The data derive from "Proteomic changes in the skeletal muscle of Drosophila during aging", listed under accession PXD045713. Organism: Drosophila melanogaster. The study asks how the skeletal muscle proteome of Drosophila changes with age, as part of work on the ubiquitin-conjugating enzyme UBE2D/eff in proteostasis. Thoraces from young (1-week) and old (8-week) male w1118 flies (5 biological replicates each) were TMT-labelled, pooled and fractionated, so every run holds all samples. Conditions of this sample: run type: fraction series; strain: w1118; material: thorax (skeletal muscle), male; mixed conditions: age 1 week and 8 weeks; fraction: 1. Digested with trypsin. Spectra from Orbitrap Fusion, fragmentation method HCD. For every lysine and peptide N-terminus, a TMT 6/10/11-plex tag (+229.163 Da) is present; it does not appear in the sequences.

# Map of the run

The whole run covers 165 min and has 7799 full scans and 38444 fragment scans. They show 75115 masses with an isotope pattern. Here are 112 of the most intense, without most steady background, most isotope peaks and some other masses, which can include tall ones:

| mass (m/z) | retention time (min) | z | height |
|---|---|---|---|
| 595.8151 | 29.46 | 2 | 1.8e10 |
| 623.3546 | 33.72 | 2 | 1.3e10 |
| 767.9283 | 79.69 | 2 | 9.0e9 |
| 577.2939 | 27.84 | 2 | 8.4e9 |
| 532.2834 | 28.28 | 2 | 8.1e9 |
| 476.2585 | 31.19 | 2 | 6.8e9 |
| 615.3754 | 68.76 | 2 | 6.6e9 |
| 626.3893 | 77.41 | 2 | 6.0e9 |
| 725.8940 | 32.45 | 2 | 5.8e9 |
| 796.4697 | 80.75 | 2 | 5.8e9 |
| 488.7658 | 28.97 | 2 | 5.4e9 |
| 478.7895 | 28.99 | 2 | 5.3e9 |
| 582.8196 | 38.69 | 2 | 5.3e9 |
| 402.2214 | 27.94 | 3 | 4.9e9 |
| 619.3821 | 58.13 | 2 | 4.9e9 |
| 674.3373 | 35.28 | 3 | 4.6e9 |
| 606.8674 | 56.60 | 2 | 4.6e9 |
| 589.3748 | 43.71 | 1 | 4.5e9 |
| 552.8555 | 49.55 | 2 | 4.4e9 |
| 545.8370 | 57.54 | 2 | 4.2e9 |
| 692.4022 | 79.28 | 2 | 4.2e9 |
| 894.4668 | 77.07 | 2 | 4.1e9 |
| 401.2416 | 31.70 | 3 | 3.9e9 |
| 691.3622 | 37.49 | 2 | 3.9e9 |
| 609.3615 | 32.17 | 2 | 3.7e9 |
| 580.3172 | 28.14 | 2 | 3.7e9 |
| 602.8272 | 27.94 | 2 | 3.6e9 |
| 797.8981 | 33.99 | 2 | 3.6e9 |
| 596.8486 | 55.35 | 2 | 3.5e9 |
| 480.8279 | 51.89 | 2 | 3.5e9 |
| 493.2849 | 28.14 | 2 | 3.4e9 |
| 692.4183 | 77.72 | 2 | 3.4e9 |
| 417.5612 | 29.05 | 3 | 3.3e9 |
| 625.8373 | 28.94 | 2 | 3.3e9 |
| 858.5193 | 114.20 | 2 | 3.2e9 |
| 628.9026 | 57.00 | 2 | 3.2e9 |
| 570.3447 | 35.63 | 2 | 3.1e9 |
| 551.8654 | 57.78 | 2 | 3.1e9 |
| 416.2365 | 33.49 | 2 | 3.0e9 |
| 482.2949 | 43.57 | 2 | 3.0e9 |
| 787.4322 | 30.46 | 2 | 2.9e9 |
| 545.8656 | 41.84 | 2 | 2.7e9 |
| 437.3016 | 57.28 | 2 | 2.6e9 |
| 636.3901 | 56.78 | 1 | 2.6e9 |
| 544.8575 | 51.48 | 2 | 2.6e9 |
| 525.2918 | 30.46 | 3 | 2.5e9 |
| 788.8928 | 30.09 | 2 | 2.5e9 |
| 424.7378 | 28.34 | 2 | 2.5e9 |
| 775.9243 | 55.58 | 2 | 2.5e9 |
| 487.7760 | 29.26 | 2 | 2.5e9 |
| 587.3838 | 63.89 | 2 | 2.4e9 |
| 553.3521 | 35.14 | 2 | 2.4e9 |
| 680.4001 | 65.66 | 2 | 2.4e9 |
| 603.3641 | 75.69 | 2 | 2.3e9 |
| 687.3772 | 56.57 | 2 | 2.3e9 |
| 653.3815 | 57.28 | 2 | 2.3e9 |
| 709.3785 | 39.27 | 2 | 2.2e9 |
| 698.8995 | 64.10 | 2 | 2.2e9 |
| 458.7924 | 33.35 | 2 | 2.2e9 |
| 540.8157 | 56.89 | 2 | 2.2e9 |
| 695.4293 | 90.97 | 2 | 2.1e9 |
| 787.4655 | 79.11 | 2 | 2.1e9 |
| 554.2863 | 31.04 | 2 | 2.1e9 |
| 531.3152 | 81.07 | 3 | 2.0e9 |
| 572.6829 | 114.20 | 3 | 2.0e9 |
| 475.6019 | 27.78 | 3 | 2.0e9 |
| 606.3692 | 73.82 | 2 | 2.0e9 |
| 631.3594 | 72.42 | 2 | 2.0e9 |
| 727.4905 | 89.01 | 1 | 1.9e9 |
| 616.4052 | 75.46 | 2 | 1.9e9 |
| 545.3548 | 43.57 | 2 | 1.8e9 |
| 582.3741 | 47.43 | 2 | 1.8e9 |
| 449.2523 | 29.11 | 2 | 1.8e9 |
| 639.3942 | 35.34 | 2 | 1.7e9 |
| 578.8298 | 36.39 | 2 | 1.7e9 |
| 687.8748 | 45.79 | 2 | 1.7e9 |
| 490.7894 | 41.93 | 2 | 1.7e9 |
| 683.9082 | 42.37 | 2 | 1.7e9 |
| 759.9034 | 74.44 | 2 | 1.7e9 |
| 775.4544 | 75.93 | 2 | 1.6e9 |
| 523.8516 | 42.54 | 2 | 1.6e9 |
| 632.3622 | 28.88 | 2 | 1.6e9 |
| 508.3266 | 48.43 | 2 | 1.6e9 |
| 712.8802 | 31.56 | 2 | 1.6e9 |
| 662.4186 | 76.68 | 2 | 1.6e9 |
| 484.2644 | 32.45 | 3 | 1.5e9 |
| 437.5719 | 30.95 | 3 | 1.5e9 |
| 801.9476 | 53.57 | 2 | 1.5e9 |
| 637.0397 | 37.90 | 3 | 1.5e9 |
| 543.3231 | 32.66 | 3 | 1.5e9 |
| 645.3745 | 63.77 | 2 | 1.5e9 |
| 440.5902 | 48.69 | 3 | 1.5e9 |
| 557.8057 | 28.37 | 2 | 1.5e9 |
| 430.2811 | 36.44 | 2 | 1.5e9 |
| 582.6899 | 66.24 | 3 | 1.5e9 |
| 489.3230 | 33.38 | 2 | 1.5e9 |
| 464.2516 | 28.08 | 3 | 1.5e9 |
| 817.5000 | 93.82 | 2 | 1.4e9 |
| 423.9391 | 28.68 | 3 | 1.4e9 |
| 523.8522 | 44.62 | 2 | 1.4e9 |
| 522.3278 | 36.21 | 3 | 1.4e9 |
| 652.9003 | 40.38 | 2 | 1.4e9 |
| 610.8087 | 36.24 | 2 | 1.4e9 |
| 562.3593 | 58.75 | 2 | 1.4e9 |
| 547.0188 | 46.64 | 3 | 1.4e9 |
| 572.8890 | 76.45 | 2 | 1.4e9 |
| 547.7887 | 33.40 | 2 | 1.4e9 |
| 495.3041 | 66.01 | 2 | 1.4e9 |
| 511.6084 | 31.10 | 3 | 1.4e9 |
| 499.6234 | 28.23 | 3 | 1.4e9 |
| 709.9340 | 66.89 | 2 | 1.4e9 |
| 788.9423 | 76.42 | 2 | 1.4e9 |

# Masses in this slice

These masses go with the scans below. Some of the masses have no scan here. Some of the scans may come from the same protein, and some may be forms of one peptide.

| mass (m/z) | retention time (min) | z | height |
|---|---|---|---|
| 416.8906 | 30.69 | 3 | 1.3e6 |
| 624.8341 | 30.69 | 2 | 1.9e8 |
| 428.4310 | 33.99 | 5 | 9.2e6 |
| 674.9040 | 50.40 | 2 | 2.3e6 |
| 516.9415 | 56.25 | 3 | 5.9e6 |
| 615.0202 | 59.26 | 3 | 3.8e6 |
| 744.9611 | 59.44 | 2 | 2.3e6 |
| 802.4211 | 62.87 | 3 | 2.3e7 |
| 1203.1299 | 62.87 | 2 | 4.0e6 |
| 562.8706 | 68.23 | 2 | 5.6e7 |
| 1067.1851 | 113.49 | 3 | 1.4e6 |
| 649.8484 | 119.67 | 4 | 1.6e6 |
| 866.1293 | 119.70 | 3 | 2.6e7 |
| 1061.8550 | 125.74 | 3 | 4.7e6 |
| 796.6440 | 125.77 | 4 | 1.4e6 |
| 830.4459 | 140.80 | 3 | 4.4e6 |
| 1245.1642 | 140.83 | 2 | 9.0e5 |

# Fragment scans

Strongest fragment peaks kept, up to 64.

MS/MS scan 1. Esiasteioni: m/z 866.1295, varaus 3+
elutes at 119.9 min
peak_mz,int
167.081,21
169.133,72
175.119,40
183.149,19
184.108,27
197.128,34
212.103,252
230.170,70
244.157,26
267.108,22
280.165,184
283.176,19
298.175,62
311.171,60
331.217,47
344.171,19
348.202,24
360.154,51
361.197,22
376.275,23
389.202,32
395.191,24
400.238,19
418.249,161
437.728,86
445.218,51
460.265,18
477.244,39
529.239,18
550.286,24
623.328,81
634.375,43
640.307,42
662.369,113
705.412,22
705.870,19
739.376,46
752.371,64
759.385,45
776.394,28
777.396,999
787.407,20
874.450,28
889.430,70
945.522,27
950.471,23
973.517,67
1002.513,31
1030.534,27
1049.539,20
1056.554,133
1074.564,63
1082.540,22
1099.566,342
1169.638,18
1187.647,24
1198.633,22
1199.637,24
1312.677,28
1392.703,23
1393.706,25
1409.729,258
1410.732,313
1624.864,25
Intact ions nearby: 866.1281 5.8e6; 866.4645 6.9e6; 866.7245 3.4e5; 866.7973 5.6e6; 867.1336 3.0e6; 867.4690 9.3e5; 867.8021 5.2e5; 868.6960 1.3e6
Proposed sequence: TSPFDPVTIPNVPLHEYVWR
Confidence: 0.99
Marked peaks:
169.13 → int PV-CO
175.12 → y1
184.11 → int PN-CO
197.13 → int PV
212.10 → int PN
230.17 → intact tag
267.11 → int HE
280.17 → int PVT-H2O
298.18 → int PVT
311.17 → int PNV
331.22 → b1
344.17 → y2-NH3
348.20 → int PLH
360.15 → int PFD
361.20 → y2
400.24 → b2-H2O
418.25 → b2
445.22 → y6²⁺
460.27 → y3
477.24 → int PLHE
529.24 → int HEYV
550.29 → y8²⁺
623.33 → y4
634.38 → a4
640.31 → int PLHEY
662.37 → b4
739.38 → int PLHEYV
752.37 → y5
759.39 → b5-H2O
777.40 → b5
874.45 → b6
889.43 → y6
945.52 → a7
973.52 → b7
1002.51 → y7
1056.55 → b8-H2O
1074.56 → b8
1082.54 → y8-NH3
1099.57 → y8
1169.64 → b9-H2O
1187.65 → b9
1198.63 → y9
1199.64 → y9 13C
1312.68 → y10
1392.70 → y11-NH3
1393.71 → y11-NH3 13C
1409.73 → y11
1410.73 → y11 13C

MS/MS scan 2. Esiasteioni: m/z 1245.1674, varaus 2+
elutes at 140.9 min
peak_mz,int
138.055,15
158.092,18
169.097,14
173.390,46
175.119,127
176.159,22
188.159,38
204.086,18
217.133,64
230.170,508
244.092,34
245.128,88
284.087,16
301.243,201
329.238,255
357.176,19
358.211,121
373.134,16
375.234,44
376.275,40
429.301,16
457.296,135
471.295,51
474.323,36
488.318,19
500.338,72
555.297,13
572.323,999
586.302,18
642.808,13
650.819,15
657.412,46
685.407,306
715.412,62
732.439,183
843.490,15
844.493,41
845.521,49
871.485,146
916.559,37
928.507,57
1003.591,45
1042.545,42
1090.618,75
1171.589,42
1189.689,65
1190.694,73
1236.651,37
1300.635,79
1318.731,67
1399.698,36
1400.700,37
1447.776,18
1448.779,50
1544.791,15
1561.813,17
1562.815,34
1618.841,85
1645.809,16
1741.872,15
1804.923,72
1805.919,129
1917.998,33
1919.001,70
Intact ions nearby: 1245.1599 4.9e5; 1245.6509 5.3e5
Proposed sequence: VQDIWGNEEVSSALPFLLSR
Confidence: 0.99
Marked peaks:
158.09 → y1-NH3
175.12 → y1
217.13 → int PF-CO
230.17 → intact tag
244.09 → int QD
245.13 → int PF
301.24 → a1
329.24 → b1
357.18 → int QDI
358.21 → y3-NH3
373.13 → int NEE
375.23 → y3
429.30 → a2
457.30 → b2
471.30 → y4-NH3
488.32 → y4
555.30 → b3-NH3
572.32 → b3
657.41 → a4
685.41 → b4
715.41 → y6-NH3
732.44 → y6
843.49 → a5
845.52 → y7
871.49 → b5
916.56 → y8
928.51 → b6
1003.59 → y9
1042.55 → b7
1090.62 → y10
1171.59 → b8
1189.69 → y11
1190.69 → y11 13C
1236.65 → prec-NH3²⁺
1300.64 → b9
1318.73 → y12
1399.70 → b10
1400.70 → b10 13C
1447.78 → y13
1544.79 → y14-NH3
1561.81 → y14
1618.84 → y15
1804.92 → y16
1805.92 → y16 13C
1918.00 → y17
1919.00 → y17 13C

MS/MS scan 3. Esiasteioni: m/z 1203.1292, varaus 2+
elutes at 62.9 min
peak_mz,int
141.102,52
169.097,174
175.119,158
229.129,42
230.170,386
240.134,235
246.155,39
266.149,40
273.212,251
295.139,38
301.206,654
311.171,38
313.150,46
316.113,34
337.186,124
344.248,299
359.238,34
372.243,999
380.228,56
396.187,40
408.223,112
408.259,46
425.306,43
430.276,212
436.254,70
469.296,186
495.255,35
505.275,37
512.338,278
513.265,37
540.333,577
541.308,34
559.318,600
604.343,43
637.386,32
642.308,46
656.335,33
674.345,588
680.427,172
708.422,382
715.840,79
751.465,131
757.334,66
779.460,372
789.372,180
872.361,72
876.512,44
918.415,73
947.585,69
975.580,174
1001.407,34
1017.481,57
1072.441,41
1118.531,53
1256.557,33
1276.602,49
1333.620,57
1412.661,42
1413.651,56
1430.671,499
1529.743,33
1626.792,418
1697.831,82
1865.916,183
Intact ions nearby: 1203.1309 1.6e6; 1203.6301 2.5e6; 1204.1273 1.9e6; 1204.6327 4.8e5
Proposed sequence: AAPAPAAPVPGGTTVEDDEALAR
Confidence: 0.99
Marked peaks:
141.10 → int AP-CO
169.10 → int AP
175.12 → y1
229.13 → y2-NH3
230.17 → intact tag
240.13 → int APA
246.16 → y2
266.15 → int PAP
273.21 → a1
301.21 → b1
311.17 → int APAA
313.15 → int PGGT
316.11 → int DEA
337.19 → int APAP
344.25 → a2
359.24 → y3
372.24 → b2
408.22 → int PAPAA
430.28 → y4
436.25 → int PAAPV
469.30 → b3
505.28 → int PAPAAP
512.34 → a4
513.27 → int PGGTTV
540.33 → b4
541.31 → y5-H2O
559.32 → y5
637.39 → b5
656.34 → y6-H2O
674.35 → y6
680.43 → a6
708.42 → b6
715.84 → y14²⁺
751.47 → a7
779.46 → b7
789.37 → y7
876.51 → b8
918.42 → y8
947.59 → a9
975.58 → b9
1017.48 → y9
1118.53 → y10
1276.60 → y12
1333.62 → y13
1412.66 → y14-H2O
1413.65 → y14-NH3
1430.67 → y14
1529.74 → y15
1626.79 → y16
1697.83 → y17
1865.92 → y19

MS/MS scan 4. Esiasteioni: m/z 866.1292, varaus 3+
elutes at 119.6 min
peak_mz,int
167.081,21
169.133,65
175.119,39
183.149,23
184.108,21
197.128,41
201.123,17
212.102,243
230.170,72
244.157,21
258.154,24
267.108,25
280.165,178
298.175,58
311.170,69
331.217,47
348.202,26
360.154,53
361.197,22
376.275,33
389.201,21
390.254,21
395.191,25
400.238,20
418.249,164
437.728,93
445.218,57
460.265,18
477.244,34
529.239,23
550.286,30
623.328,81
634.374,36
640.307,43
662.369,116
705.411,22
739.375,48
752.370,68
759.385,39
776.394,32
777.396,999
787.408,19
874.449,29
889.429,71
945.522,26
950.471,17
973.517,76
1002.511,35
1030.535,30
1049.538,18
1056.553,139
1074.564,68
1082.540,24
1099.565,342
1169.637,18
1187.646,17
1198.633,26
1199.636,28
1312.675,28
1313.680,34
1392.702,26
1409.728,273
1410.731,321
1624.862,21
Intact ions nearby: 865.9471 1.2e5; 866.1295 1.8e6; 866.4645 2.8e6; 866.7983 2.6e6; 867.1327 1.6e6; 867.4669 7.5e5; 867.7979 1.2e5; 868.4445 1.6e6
Same precursor as scan 1 and at about the same time. Recurring here: scan 1's y6, y6²⁺, y7, y8, y8²⁺, y9, y10 and y11.
Proposed sequence: TSPFDPVTIPNVPLHEYVWR
Confidence: 0.99
Marked peaks:
169.13 → int PV-CO
175.12 → y1
184.11 → int PN-CO
197.13 → int PV
201.12 → int VT
212.10 → int PN
230.17 → intact tag
267.11 → int HE
280.17 → int PVT-H2O
298.18 → int PVT
311.17 → int PNV
331.22 → b1
348.20 → int PLH
360.15 → int PFD
361.20 → y2
390.25 → a2
400.24 → b2-H2O
418.25 → b2
445.22 → y6²⁺
460.27 → y3
477.24 → int PLHE
529.24 → int HEYV
550.29 → y8²⁺
623.33 → y4
634.37 → a4
640.31 → int PLHEY
662.37 → b4
739.38 → int PLHEYV
752.37 → y5
759.39 → b5-H2O
777.40 → b5
874.45 → b6
889.43 → y6
945.52 → a7
973.52 → b7
1002.51 → y7
1056.55 → b8-H2O
1074.56 → b8
1082.54 → y8-NH3
1099.57 → y8
1169.64 → b9-H2O
1187.65 → b9
1198.63 → y9
1199.64 → y9 13C
1312.68 → y10
1313.68 → y10 13C
1392.70 → y11-NH3
1409.73 → y11
1410.73 → y11 13C

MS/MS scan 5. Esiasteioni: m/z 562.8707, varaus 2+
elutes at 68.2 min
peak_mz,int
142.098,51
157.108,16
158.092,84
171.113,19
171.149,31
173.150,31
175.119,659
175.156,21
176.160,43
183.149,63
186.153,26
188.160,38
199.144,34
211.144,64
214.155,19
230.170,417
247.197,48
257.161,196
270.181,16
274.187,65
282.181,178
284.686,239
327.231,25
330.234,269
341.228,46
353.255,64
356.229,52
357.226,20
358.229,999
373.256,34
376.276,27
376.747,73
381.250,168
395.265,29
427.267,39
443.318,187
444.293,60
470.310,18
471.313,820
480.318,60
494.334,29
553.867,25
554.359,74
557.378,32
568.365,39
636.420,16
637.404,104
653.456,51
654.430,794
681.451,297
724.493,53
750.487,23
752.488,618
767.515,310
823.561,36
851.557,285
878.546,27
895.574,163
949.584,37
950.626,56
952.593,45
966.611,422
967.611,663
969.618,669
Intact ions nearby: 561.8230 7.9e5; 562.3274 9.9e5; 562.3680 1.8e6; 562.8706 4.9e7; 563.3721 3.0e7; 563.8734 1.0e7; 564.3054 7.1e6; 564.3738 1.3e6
Proposed sequence: QIPIAVVR
Confidence: 0.99
Marked peaks:
157.11 → y1-H2O
158.09 → y1-NH3
171.11 → int AV
171.15 → int VV-CO
175.12 → y1
183.15 → int IP-CO
199.14 → int VV
211.14 → int IP
230.17 → intact tag
257.16 → y2-NH3
270.18 → int AVV
274.19 → y2
282.18 → int PIA
330.23 → a1
356.23 → y3-NH3
358.23 → b1
373.26 → y3
381.25 → int PIAV
395.27 → int IPIA
427.27 → y4-NH3
443.32 → a2
444.29 → y4
471.31 → b2
480.32 → int PIAVV
553.87 → prec-H2O²⁺
554.36 → prec-NH3²⁺
557.38 → y5
568.37 → b3
637.40 → y6-NH3
653.46 → a4
654.43 → y6
681.45 → b4
724.49 → a5
750.49 → y7-NH3
752.49 → b5
767.52 → y7
823.56 → a6
851.56 → b6
950.63 → b7

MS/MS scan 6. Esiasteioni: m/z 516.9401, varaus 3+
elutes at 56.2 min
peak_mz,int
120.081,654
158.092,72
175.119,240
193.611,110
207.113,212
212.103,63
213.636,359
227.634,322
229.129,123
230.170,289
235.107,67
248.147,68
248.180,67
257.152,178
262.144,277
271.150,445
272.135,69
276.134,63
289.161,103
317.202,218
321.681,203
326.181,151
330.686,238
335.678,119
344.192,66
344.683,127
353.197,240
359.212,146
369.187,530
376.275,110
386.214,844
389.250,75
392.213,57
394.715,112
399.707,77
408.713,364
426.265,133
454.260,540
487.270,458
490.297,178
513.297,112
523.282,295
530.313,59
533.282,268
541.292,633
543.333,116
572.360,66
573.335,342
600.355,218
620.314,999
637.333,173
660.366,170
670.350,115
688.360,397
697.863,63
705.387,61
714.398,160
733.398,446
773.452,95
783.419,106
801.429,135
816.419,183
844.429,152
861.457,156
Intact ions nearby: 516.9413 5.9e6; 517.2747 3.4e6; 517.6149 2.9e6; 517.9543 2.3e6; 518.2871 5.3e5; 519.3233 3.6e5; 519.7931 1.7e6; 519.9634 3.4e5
Proposed sequence: SHSFQISFPGGR
Confidence: 0.99
Marked peaks:
120.08 → Imm-F
158.09 → y1-NH3
175.12 → y1
193.61 → y4²⁺
207.11 → int SF-CO
212.10 → int PGG
227.63 → b2²⁺
230.17 → intact tag
235.11 → int SF
262.14 → b3-H2O²⁺
271.15 → b3²⁺
272.14 → y3-NH3
276.13 → int FQ
289.16 → y3
317.20 → b1
335.68 → b4-H2O²⁺
344.68 → b4²⁺
369.19 → y4-NH3
386.21 → y4
399.71 → b5-H2O²⁺
408.71 → b5²⁺
426.27 → a2
454.26 → b2
513.30 → a3
523.28 → b3-H2O
533.28 → y5
541.29 → b3
620.31 → y6
660.37 → a4
670.35 → b4-H2O
688.36 → b4
733.40 → y7
816.42 → b5
844.43 → y8-NH3
861.46 → y8
Probably co-isolated: EQLNSLM(ox)TTLR, charge 3, m/z 517.62; its peaks: y3 389.25, b2 487.27, y4 490.30, b3 600.36, y5 637.33, b4 714.40, b5 801.43

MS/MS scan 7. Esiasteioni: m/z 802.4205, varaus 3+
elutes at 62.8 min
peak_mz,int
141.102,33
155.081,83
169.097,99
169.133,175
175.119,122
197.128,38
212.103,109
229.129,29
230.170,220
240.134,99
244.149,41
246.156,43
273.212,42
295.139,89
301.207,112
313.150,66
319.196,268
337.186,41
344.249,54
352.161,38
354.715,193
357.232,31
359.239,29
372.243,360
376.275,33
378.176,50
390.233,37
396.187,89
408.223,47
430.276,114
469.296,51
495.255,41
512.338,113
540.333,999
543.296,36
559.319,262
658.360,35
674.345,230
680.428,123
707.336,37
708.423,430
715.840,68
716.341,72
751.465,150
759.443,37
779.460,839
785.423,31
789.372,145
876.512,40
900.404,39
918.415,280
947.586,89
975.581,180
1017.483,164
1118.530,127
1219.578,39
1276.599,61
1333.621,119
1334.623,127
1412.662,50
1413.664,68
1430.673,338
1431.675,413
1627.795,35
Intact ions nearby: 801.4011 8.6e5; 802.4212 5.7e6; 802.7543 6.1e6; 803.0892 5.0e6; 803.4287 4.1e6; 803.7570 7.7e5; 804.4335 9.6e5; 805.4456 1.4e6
Same neutral mass as scan 3, at another charge and at about the same time. Recurring here: that scan's y7, y8, y9, y10, y12, y13, y14 and y14²⁺.
Proposed sequence: AAPAPAAPVPGGTTVEDDEALAR
Confidence: 0.99
Marked peaks:
141.10 → int AP-CO
155.08 → int PG
169.10 → int AP
169.13 → int PV-CO
175.12 → y1
197.13 → int PV
212.10 → int PGG
229.13 → y2-NH3
230.17 → intact tag
240.13 → int APA
246.16 → y2
273.21 → a1
301.21 → b1
313.15 → int PGGT
337.19 → int APAP
344.25 → a2
359.24 → y3
372.24 → b2
408.22 → int PAPAA
430.28 → y4
469.30 → b3
512.34 → a4
540.33 → b4
559.32 → y5
674.35 → y6
680.43 → a6
708.42 → b6
715.84 → y14²⁺
716.34 → y14²⁺ 13C
751.47 → a7
779.46 → b7
789.37 → y7
876.51 → b8
900.40 → y8-H2O
918.42 → y8
947.59 → a9
975.58 → b9
1017.48 → y9
1118.53 → y10
1219.58 → y11
1276.60 → y12
1333.62 → y13
1334.62 → y13 13C
1412.66 → y14-H2O
1413.66 → y14-H2O 13C
1430.67 → y14
1431.68 → y14 13C

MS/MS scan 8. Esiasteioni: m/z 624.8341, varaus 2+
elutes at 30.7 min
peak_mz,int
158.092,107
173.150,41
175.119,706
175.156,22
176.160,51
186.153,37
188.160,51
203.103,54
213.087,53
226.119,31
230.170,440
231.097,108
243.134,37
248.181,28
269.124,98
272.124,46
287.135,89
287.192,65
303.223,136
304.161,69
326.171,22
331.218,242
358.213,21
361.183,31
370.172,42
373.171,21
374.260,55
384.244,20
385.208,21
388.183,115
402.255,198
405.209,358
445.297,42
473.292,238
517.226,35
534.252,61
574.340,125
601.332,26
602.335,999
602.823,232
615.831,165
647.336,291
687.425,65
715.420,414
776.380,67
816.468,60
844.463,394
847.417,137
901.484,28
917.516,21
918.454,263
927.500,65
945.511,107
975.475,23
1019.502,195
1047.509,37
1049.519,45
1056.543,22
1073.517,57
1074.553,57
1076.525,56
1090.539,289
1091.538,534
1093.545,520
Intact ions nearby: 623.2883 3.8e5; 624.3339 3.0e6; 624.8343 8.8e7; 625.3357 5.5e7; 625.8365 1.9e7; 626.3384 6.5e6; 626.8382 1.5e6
Proposed sequence: TAAEIETER
Confidence: 0.99
Marked peaks:
158.09 → y1-NH3
175.12 → y1
203.10 → int ET-CO
213.09 → int ET-H2O
230.17 → intact tag
231.10 → int ET
243.13 → int EI
272.12 → int AAE
287.14 → y2-NH3
303.22 → a1
304.16 → y2
331.22 → b1
374.26 → a2
384.24 → b2-H2O
385.21 → int AAEI
388.18 → y3-NH3
402.26 → b2
405.21 → y3
445.30 → a3
473.29 → b3
517.23 → y4-NH3
534.25 → y4
574.34 → a4
602.34 → b4
615.83 → prec-H2O²⁺
647.34 → y5
687.43 → a5
715.42 → b5
776.38 → y6
816.47 → a6
844.46 → b6
847.42 → y7
917.52 → a7
918.45 → y8
927.50 → b7-H2O
945.51 → b7
1056.54 → b8-H2O
1074.55 → b8

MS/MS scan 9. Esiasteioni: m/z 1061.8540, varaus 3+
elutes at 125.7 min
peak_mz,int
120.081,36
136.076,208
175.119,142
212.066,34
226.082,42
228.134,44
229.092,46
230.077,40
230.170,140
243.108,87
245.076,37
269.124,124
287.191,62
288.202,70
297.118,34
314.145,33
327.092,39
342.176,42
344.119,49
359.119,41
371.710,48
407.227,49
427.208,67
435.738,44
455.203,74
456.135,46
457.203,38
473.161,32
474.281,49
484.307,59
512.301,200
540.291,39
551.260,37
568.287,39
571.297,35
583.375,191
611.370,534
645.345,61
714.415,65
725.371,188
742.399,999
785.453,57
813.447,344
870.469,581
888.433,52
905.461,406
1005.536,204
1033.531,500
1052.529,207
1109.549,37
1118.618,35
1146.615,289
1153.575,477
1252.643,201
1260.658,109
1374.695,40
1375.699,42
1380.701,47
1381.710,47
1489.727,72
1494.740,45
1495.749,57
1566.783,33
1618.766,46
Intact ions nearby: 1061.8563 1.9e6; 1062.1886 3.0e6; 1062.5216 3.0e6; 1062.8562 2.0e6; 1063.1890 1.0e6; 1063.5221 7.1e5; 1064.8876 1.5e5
Proposed sequence: GPQVMAGYLNNDEANQVTFYPGNWLR
Confidence: 0.99
Marked peaks:
120.08 → Imm-F
136.08 → Imm-Y
175.12 → y1
228.13 → int QV
229.09 → int NN
230.08 → int ND
230.17 → intact tag
243.11 → int NQ
245.08 → int DE
269.12 → int PGN
287.19 → b1
288.20 → y2
314.15 → int ANQ
342.18 → int LNN
344.12 → int NND
359.12 → int NDE
455.20 → int PGNW
457.20 → int LNND
473.16 → int NNDE
474.28 → y3
484.31 → a3
512.30 → b3
568.29 → y9-H2O²⁺
571.30 → y4-NH3
583.38 → a4
611.37 → b4
645.35 → y5
785.45 → a6
813.45 → b6
870.47 → b7
888.43 → y7-NH3
905.46 → y7
1005.54 → a8
1033.53 → b8
1052.53 → y8
1118.62 → a9
1146.62 → b9
1153.58 → y9
1252.64 → y10
1260.66 → b10
1374.70 → b11
1375.70 → b11 13C
1380.70 → y11
1381.71 → y11 13C
1489.73 → b12
1494.74 → y12
1495.75 → y12 13C
1618.77 → b13

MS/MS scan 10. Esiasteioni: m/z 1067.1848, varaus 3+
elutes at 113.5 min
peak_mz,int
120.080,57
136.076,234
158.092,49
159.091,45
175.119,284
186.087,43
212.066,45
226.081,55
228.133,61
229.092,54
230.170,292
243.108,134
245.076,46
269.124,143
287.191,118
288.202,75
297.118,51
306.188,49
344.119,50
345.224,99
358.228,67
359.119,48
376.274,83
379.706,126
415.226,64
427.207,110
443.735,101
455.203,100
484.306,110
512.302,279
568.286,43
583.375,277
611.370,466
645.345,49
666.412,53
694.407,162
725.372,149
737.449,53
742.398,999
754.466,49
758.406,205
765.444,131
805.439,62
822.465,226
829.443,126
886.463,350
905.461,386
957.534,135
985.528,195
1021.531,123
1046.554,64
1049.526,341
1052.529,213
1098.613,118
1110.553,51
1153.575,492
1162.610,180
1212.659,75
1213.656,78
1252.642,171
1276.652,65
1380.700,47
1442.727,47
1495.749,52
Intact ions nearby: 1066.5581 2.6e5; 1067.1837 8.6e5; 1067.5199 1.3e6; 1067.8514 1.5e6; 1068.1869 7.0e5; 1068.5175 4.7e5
Relative to scan 9, this peptide measures about 15.99 Da heavier. Recurring here: scan 9's y1, y2, y5, y7, y8, y9, y10 and y11. Shifted by that mass: that scan's b6 to 829.44, b7 to 886.46, b8 to 1049.53, b9 to 1162.61, b10 to 1276.65.
Proposed sequence: GPQVM(ox)AGYLNNDEANQVTFYPGNWLR
Confidence: 0.99
Marked peaks:
120.08 → Imm-F
136.08 → Imm-Y
158.09 → y1-NH3
159.09 → Imm-W
175.12 → y1
186.09 → int AN
228.13 → int QV
229.09 → int NN
230.17 → intact tag
243.11 → int NQ
245.08 → int DE
269.12 → int PGN
287.19 → b1
288.20 → y2
344.12 → int NND
359.12 → int NDE
455.20 → int PGNW
484.31 → a3
512.30 → b3
568.29 → y9-H2O²⁺
583.38 → a4
611.37 → b4
645.35 → y5
694.41 → b5-CH4SO
725.37 → y6-NH3
742.40 → y6
758.41 → b5
765.44 → b6-CH4SO
822.47 → b7-CH4SO
829.44 → b6
886.46 → b7
905.46 → y7
985.53 → b8-CH4SO
1021.53 → a8
1049.53 → b8
1052.53 → y8
1098.61 → b9-CH4SO
1153.58 → y9
1162.61 → b9
1212.66 → b10-CH4SO
1213.66 → b10-CH4SO 13C
1252.64 → y10
1276.65 → b10
1380.70 → y11

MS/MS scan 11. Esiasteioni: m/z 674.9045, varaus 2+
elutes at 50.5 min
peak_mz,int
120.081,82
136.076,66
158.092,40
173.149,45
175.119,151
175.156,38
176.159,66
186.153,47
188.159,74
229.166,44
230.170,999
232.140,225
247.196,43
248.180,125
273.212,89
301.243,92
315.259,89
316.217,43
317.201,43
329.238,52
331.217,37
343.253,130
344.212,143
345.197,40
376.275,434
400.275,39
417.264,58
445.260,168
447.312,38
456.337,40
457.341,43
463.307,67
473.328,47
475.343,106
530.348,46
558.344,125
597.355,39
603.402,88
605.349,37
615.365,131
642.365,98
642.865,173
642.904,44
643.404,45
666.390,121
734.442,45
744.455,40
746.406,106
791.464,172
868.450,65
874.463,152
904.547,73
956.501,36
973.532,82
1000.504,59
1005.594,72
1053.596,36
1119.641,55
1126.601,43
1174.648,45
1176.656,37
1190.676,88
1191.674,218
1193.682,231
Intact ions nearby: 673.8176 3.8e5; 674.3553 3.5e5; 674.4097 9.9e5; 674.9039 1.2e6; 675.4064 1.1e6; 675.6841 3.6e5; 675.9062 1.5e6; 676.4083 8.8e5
Proposed sequence: NTLGMQVK
Confidence: 0.99
Marked peaks:
230.17 → intact tag
316.22 → a1
344.21 → b1
376.28 → y1
417.26 → a2
445.26 → b2
475.34 → y2
530.35 → a3
558.34 → b3
597.36 → b4-H2O
603.40 → y3
615.37 → b4
666.39 → prec-NH3²⁺
734.44 → y4
746.41 → b5
791.46 → y5
874.46 → b6
904.55 → y6
956.50 → b7-NH3
973.53 → b7
1005.59 → y7

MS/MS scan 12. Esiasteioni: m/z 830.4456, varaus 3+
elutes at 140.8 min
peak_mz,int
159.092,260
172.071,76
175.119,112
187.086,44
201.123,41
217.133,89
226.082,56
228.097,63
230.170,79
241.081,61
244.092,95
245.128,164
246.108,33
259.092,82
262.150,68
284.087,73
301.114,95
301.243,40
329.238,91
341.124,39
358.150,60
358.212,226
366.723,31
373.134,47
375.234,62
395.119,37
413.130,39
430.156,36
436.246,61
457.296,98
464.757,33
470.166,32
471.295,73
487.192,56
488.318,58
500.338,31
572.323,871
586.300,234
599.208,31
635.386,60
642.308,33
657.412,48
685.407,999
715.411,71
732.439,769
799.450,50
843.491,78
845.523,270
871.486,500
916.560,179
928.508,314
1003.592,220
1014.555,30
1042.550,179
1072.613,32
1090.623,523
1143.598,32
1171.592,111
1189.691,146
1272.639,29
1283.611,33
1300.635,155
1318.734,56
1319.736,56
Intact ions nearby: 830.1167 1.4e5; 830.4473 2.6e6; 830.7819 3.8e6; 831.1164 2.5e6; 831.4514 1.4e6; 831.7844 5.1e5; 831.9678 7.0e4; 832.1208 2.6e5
Same neutral mass as scan 2, at another charge and at about the same time. Shared peaks include that scan's y4, y6, y7, y8, y9, y10, y11 and y12.
Proposed sequence: VQDIWGNEEVSSALPFLLSR
Confidence: 0.99
Marked peaks:
159.09 → Imm-W
172.07 → int GN
175.12 → y1
201.12 → int LS
217.13 → int PF-CO
228.10 → int SSA-H2O
230.17 → intact tag
241.08 → int EE-H2O
244.09 → int QD
245.13 → int PF
246.11 → int SSA
259.09 → int EE
262.15 → y2
301.11 → int GNE
301.24 → a1
329.24 → b1
358.15 → int WGN
358.21 → y3-NH3
366.72 → y6²⁺
373.13 → int NEE
375.23 → y3
430.16 → int GNEE
457.30 → b2
471.30 → y4-NH3
487.19 → int WGNE
488.32 → y4
572.32 → b3
635.39 → y5
657.41 → a4
685.41 → b4
715.41 → y6-NH3
732.44 → y6
843.49 → a5
845.52 → y7
871.49 → b5
916.56 → y8
928.51 → b6
1003.59 → y9
1014.56 → a7
1042.55 → b7
1072.61 → y10-H2O
1090.62 → y10
1143.60 → a8
1171.59 → b8
1189.69 → y11
1272.64 → a9
1283.61 → b9-NH3
1300.64 → b9
1318.73 → y12
1319.74 → y12 13C

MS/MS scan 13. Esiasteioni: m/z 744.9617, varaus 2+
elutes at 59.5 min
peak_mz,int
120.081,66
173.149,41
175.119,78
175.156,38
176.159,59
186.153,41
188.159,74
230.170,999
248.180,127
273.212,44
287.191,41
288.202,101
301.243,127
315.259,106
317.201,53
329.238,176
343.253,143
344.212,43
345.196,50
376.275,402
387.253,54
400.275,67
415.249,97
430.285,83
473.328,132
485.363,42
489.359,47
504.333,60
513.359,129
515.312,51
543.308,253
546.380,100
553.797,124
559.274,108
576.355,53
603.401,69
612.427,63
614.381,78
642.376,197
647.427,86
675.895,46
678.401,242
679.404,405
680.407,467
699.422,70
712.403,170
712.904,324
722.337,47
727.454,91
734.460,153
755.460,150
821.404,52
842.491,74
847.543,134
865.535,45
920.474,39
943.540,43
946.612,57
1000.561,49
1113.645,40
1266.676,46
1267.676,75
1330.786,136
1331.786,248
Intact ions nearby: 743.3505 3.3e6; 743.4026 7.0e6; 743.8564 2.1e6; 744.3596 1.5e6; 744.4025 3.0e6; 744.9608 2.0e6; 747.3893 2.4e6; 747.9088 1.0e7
Proposed sequence: GGAQVLSTGLK
Confidence: 0.99
Marked peaks:
230.17 → intact tag
287.19 → b1
344.21 → b2
376.28 → y1
387.25 → a3
415.25 → b3
489.36 → y2
515.31 → a4
543.31 → b4
546.38 → y3
614.38 → a5
642.38 → b5
647.43 → y4
734.46 → y5
755.46 → b6
842.49 → b7
847.54 → y6
943.54 → b8
946.61 → y7
1000.56 → b9
1113.65 → b10

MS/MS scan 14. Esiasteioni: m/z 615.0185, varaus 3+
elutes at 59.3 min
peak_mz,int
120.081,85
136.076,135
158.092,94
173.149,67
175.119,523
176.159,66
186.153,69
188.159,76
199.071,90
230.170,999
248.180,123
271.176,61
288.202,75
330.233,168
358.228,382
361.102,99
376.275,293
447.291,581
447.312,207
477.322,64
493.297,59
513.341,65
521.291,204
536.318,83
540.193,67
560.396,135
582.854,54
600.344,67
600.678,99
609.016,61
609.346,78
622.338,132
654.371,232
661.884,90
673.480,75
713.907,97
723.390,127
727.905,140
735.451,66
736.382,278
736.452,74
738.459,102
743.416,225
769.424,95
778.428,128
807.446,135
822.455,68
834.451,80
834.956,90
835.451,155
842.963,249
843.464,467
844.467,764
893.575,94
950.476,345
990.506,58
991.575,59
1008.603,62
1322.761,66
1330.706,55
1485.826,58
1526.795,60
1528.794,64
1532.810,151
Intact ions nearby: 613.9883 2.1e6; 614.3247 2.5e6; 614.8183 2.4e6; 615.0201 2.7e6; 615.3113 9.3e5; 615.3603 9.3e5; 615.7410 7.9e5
Proposed sequence: QYTNVDKFTLR
Confidence: 0.99
Marked peaks:
120.08 → Imm-F
136.08 → Imm-Y
158.09 → y1-NH3
175.12 → y1
230.17 → intact tag
271.18 → y2-NH3
288.20 → y2
330.23 → a1
358.23 → b1
447.29 → y5²⁺
493.30 → a2
521.29 → b2
536.32 → y4
609.02 → prec-H2O³⁺
609.35 → prec-NH3³⁺
622.34 → b3
654.37 → b7²⁺
661.88 → y9²⁺
727.91 → b8²⁺
736.38 → b4
743.42 → y10²⁺
769.42 → b9-H2O²⁺
778.43 → b9²⁺
835.45 → b5
893.58 → y5
950.48 → b6
991.58 → y6-NH3
1008.60 → y6
1322.76 → y9
1485.83 → y10

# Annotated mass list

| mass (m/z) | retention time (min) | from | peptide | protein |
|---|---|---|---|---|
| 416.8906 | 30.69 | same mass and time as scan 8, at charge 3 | TAAEIETER | RFeSP |
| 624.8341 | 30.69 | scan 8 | TAAEIETER | RFeSP |
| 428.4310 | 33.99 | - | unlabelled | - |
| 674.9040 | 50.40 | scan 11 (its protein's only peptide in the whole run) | NTLGMQVK | pum (rests on one peptide) |
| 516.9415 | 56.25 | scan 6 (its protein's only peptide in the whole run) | SHSFQISFPGGR | LP09908p (Q9VY79) (rests on one peptide) |
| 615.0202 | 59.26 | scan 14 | QYTNVDKFTLR | Yod1 |
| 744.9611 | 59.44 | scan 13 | GGAQVLSTGLK | RFeSP |
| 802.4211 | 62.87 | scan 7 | AAPAPAAPVPGGTTVEDDEALAR | Yod1 |
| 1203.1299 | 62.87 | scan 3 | AAPAPAAPVPGGTTVEDDEALAR | Yod1 |
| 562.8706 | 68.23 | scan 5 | QIPIAVVR | pdgy |
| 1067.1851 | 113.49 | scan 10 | GPQVM(ox)AGYLNNDEANQVTFYPGNWLR | pdgy |
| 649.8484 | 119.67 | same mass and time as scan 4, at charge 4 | TSPFDPVTIPNVPLHEYVWR | pdgy |
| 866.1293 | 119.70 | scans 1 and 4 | TSPFDPVTIPNVPLHEYVWR | pdgy |
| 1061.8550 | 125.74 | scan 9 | GPQVMAGYLNNDEANQVTFYPGNWLR | pdgy |
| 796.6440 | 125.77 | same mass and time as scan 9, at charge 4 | GPQVMAGYLNNDEANQVTFYPGNWLR | pdgy |
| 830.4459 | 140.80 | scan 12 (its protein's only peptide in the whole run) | VQDIWGNEEVSSALPFLLSR | galectin (rests on one peptide) |
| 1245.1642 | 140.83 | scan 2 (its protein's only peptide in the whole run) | VQDIWGNEEVSSALPFLLSR | galectin (rests on one peptide) |

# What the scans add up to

- Scans 1, 4, 5, 9 and 10: 3 peptides of Luciferin 4-monooxygenase (pdgy, Q9VXZ8). These scans cover residues 64-83, 199-206 and 450-475 of its 597 residues.
- Scans 3, 7 and 14: 2 peptides of Ubiquitin thioesterase Otu1 (Yod1, Q9VRJ9). These scans cover residues 84-106 and 308-318 of its 347 residues.
- Scans 8 and 13: 2 peptides of Cytochrome b-c1 complex subunit Rieske, mitochondrial (RFeSP, Q9VQ29). These scans cover residues 12-22 and 136-144 of its 230 residues.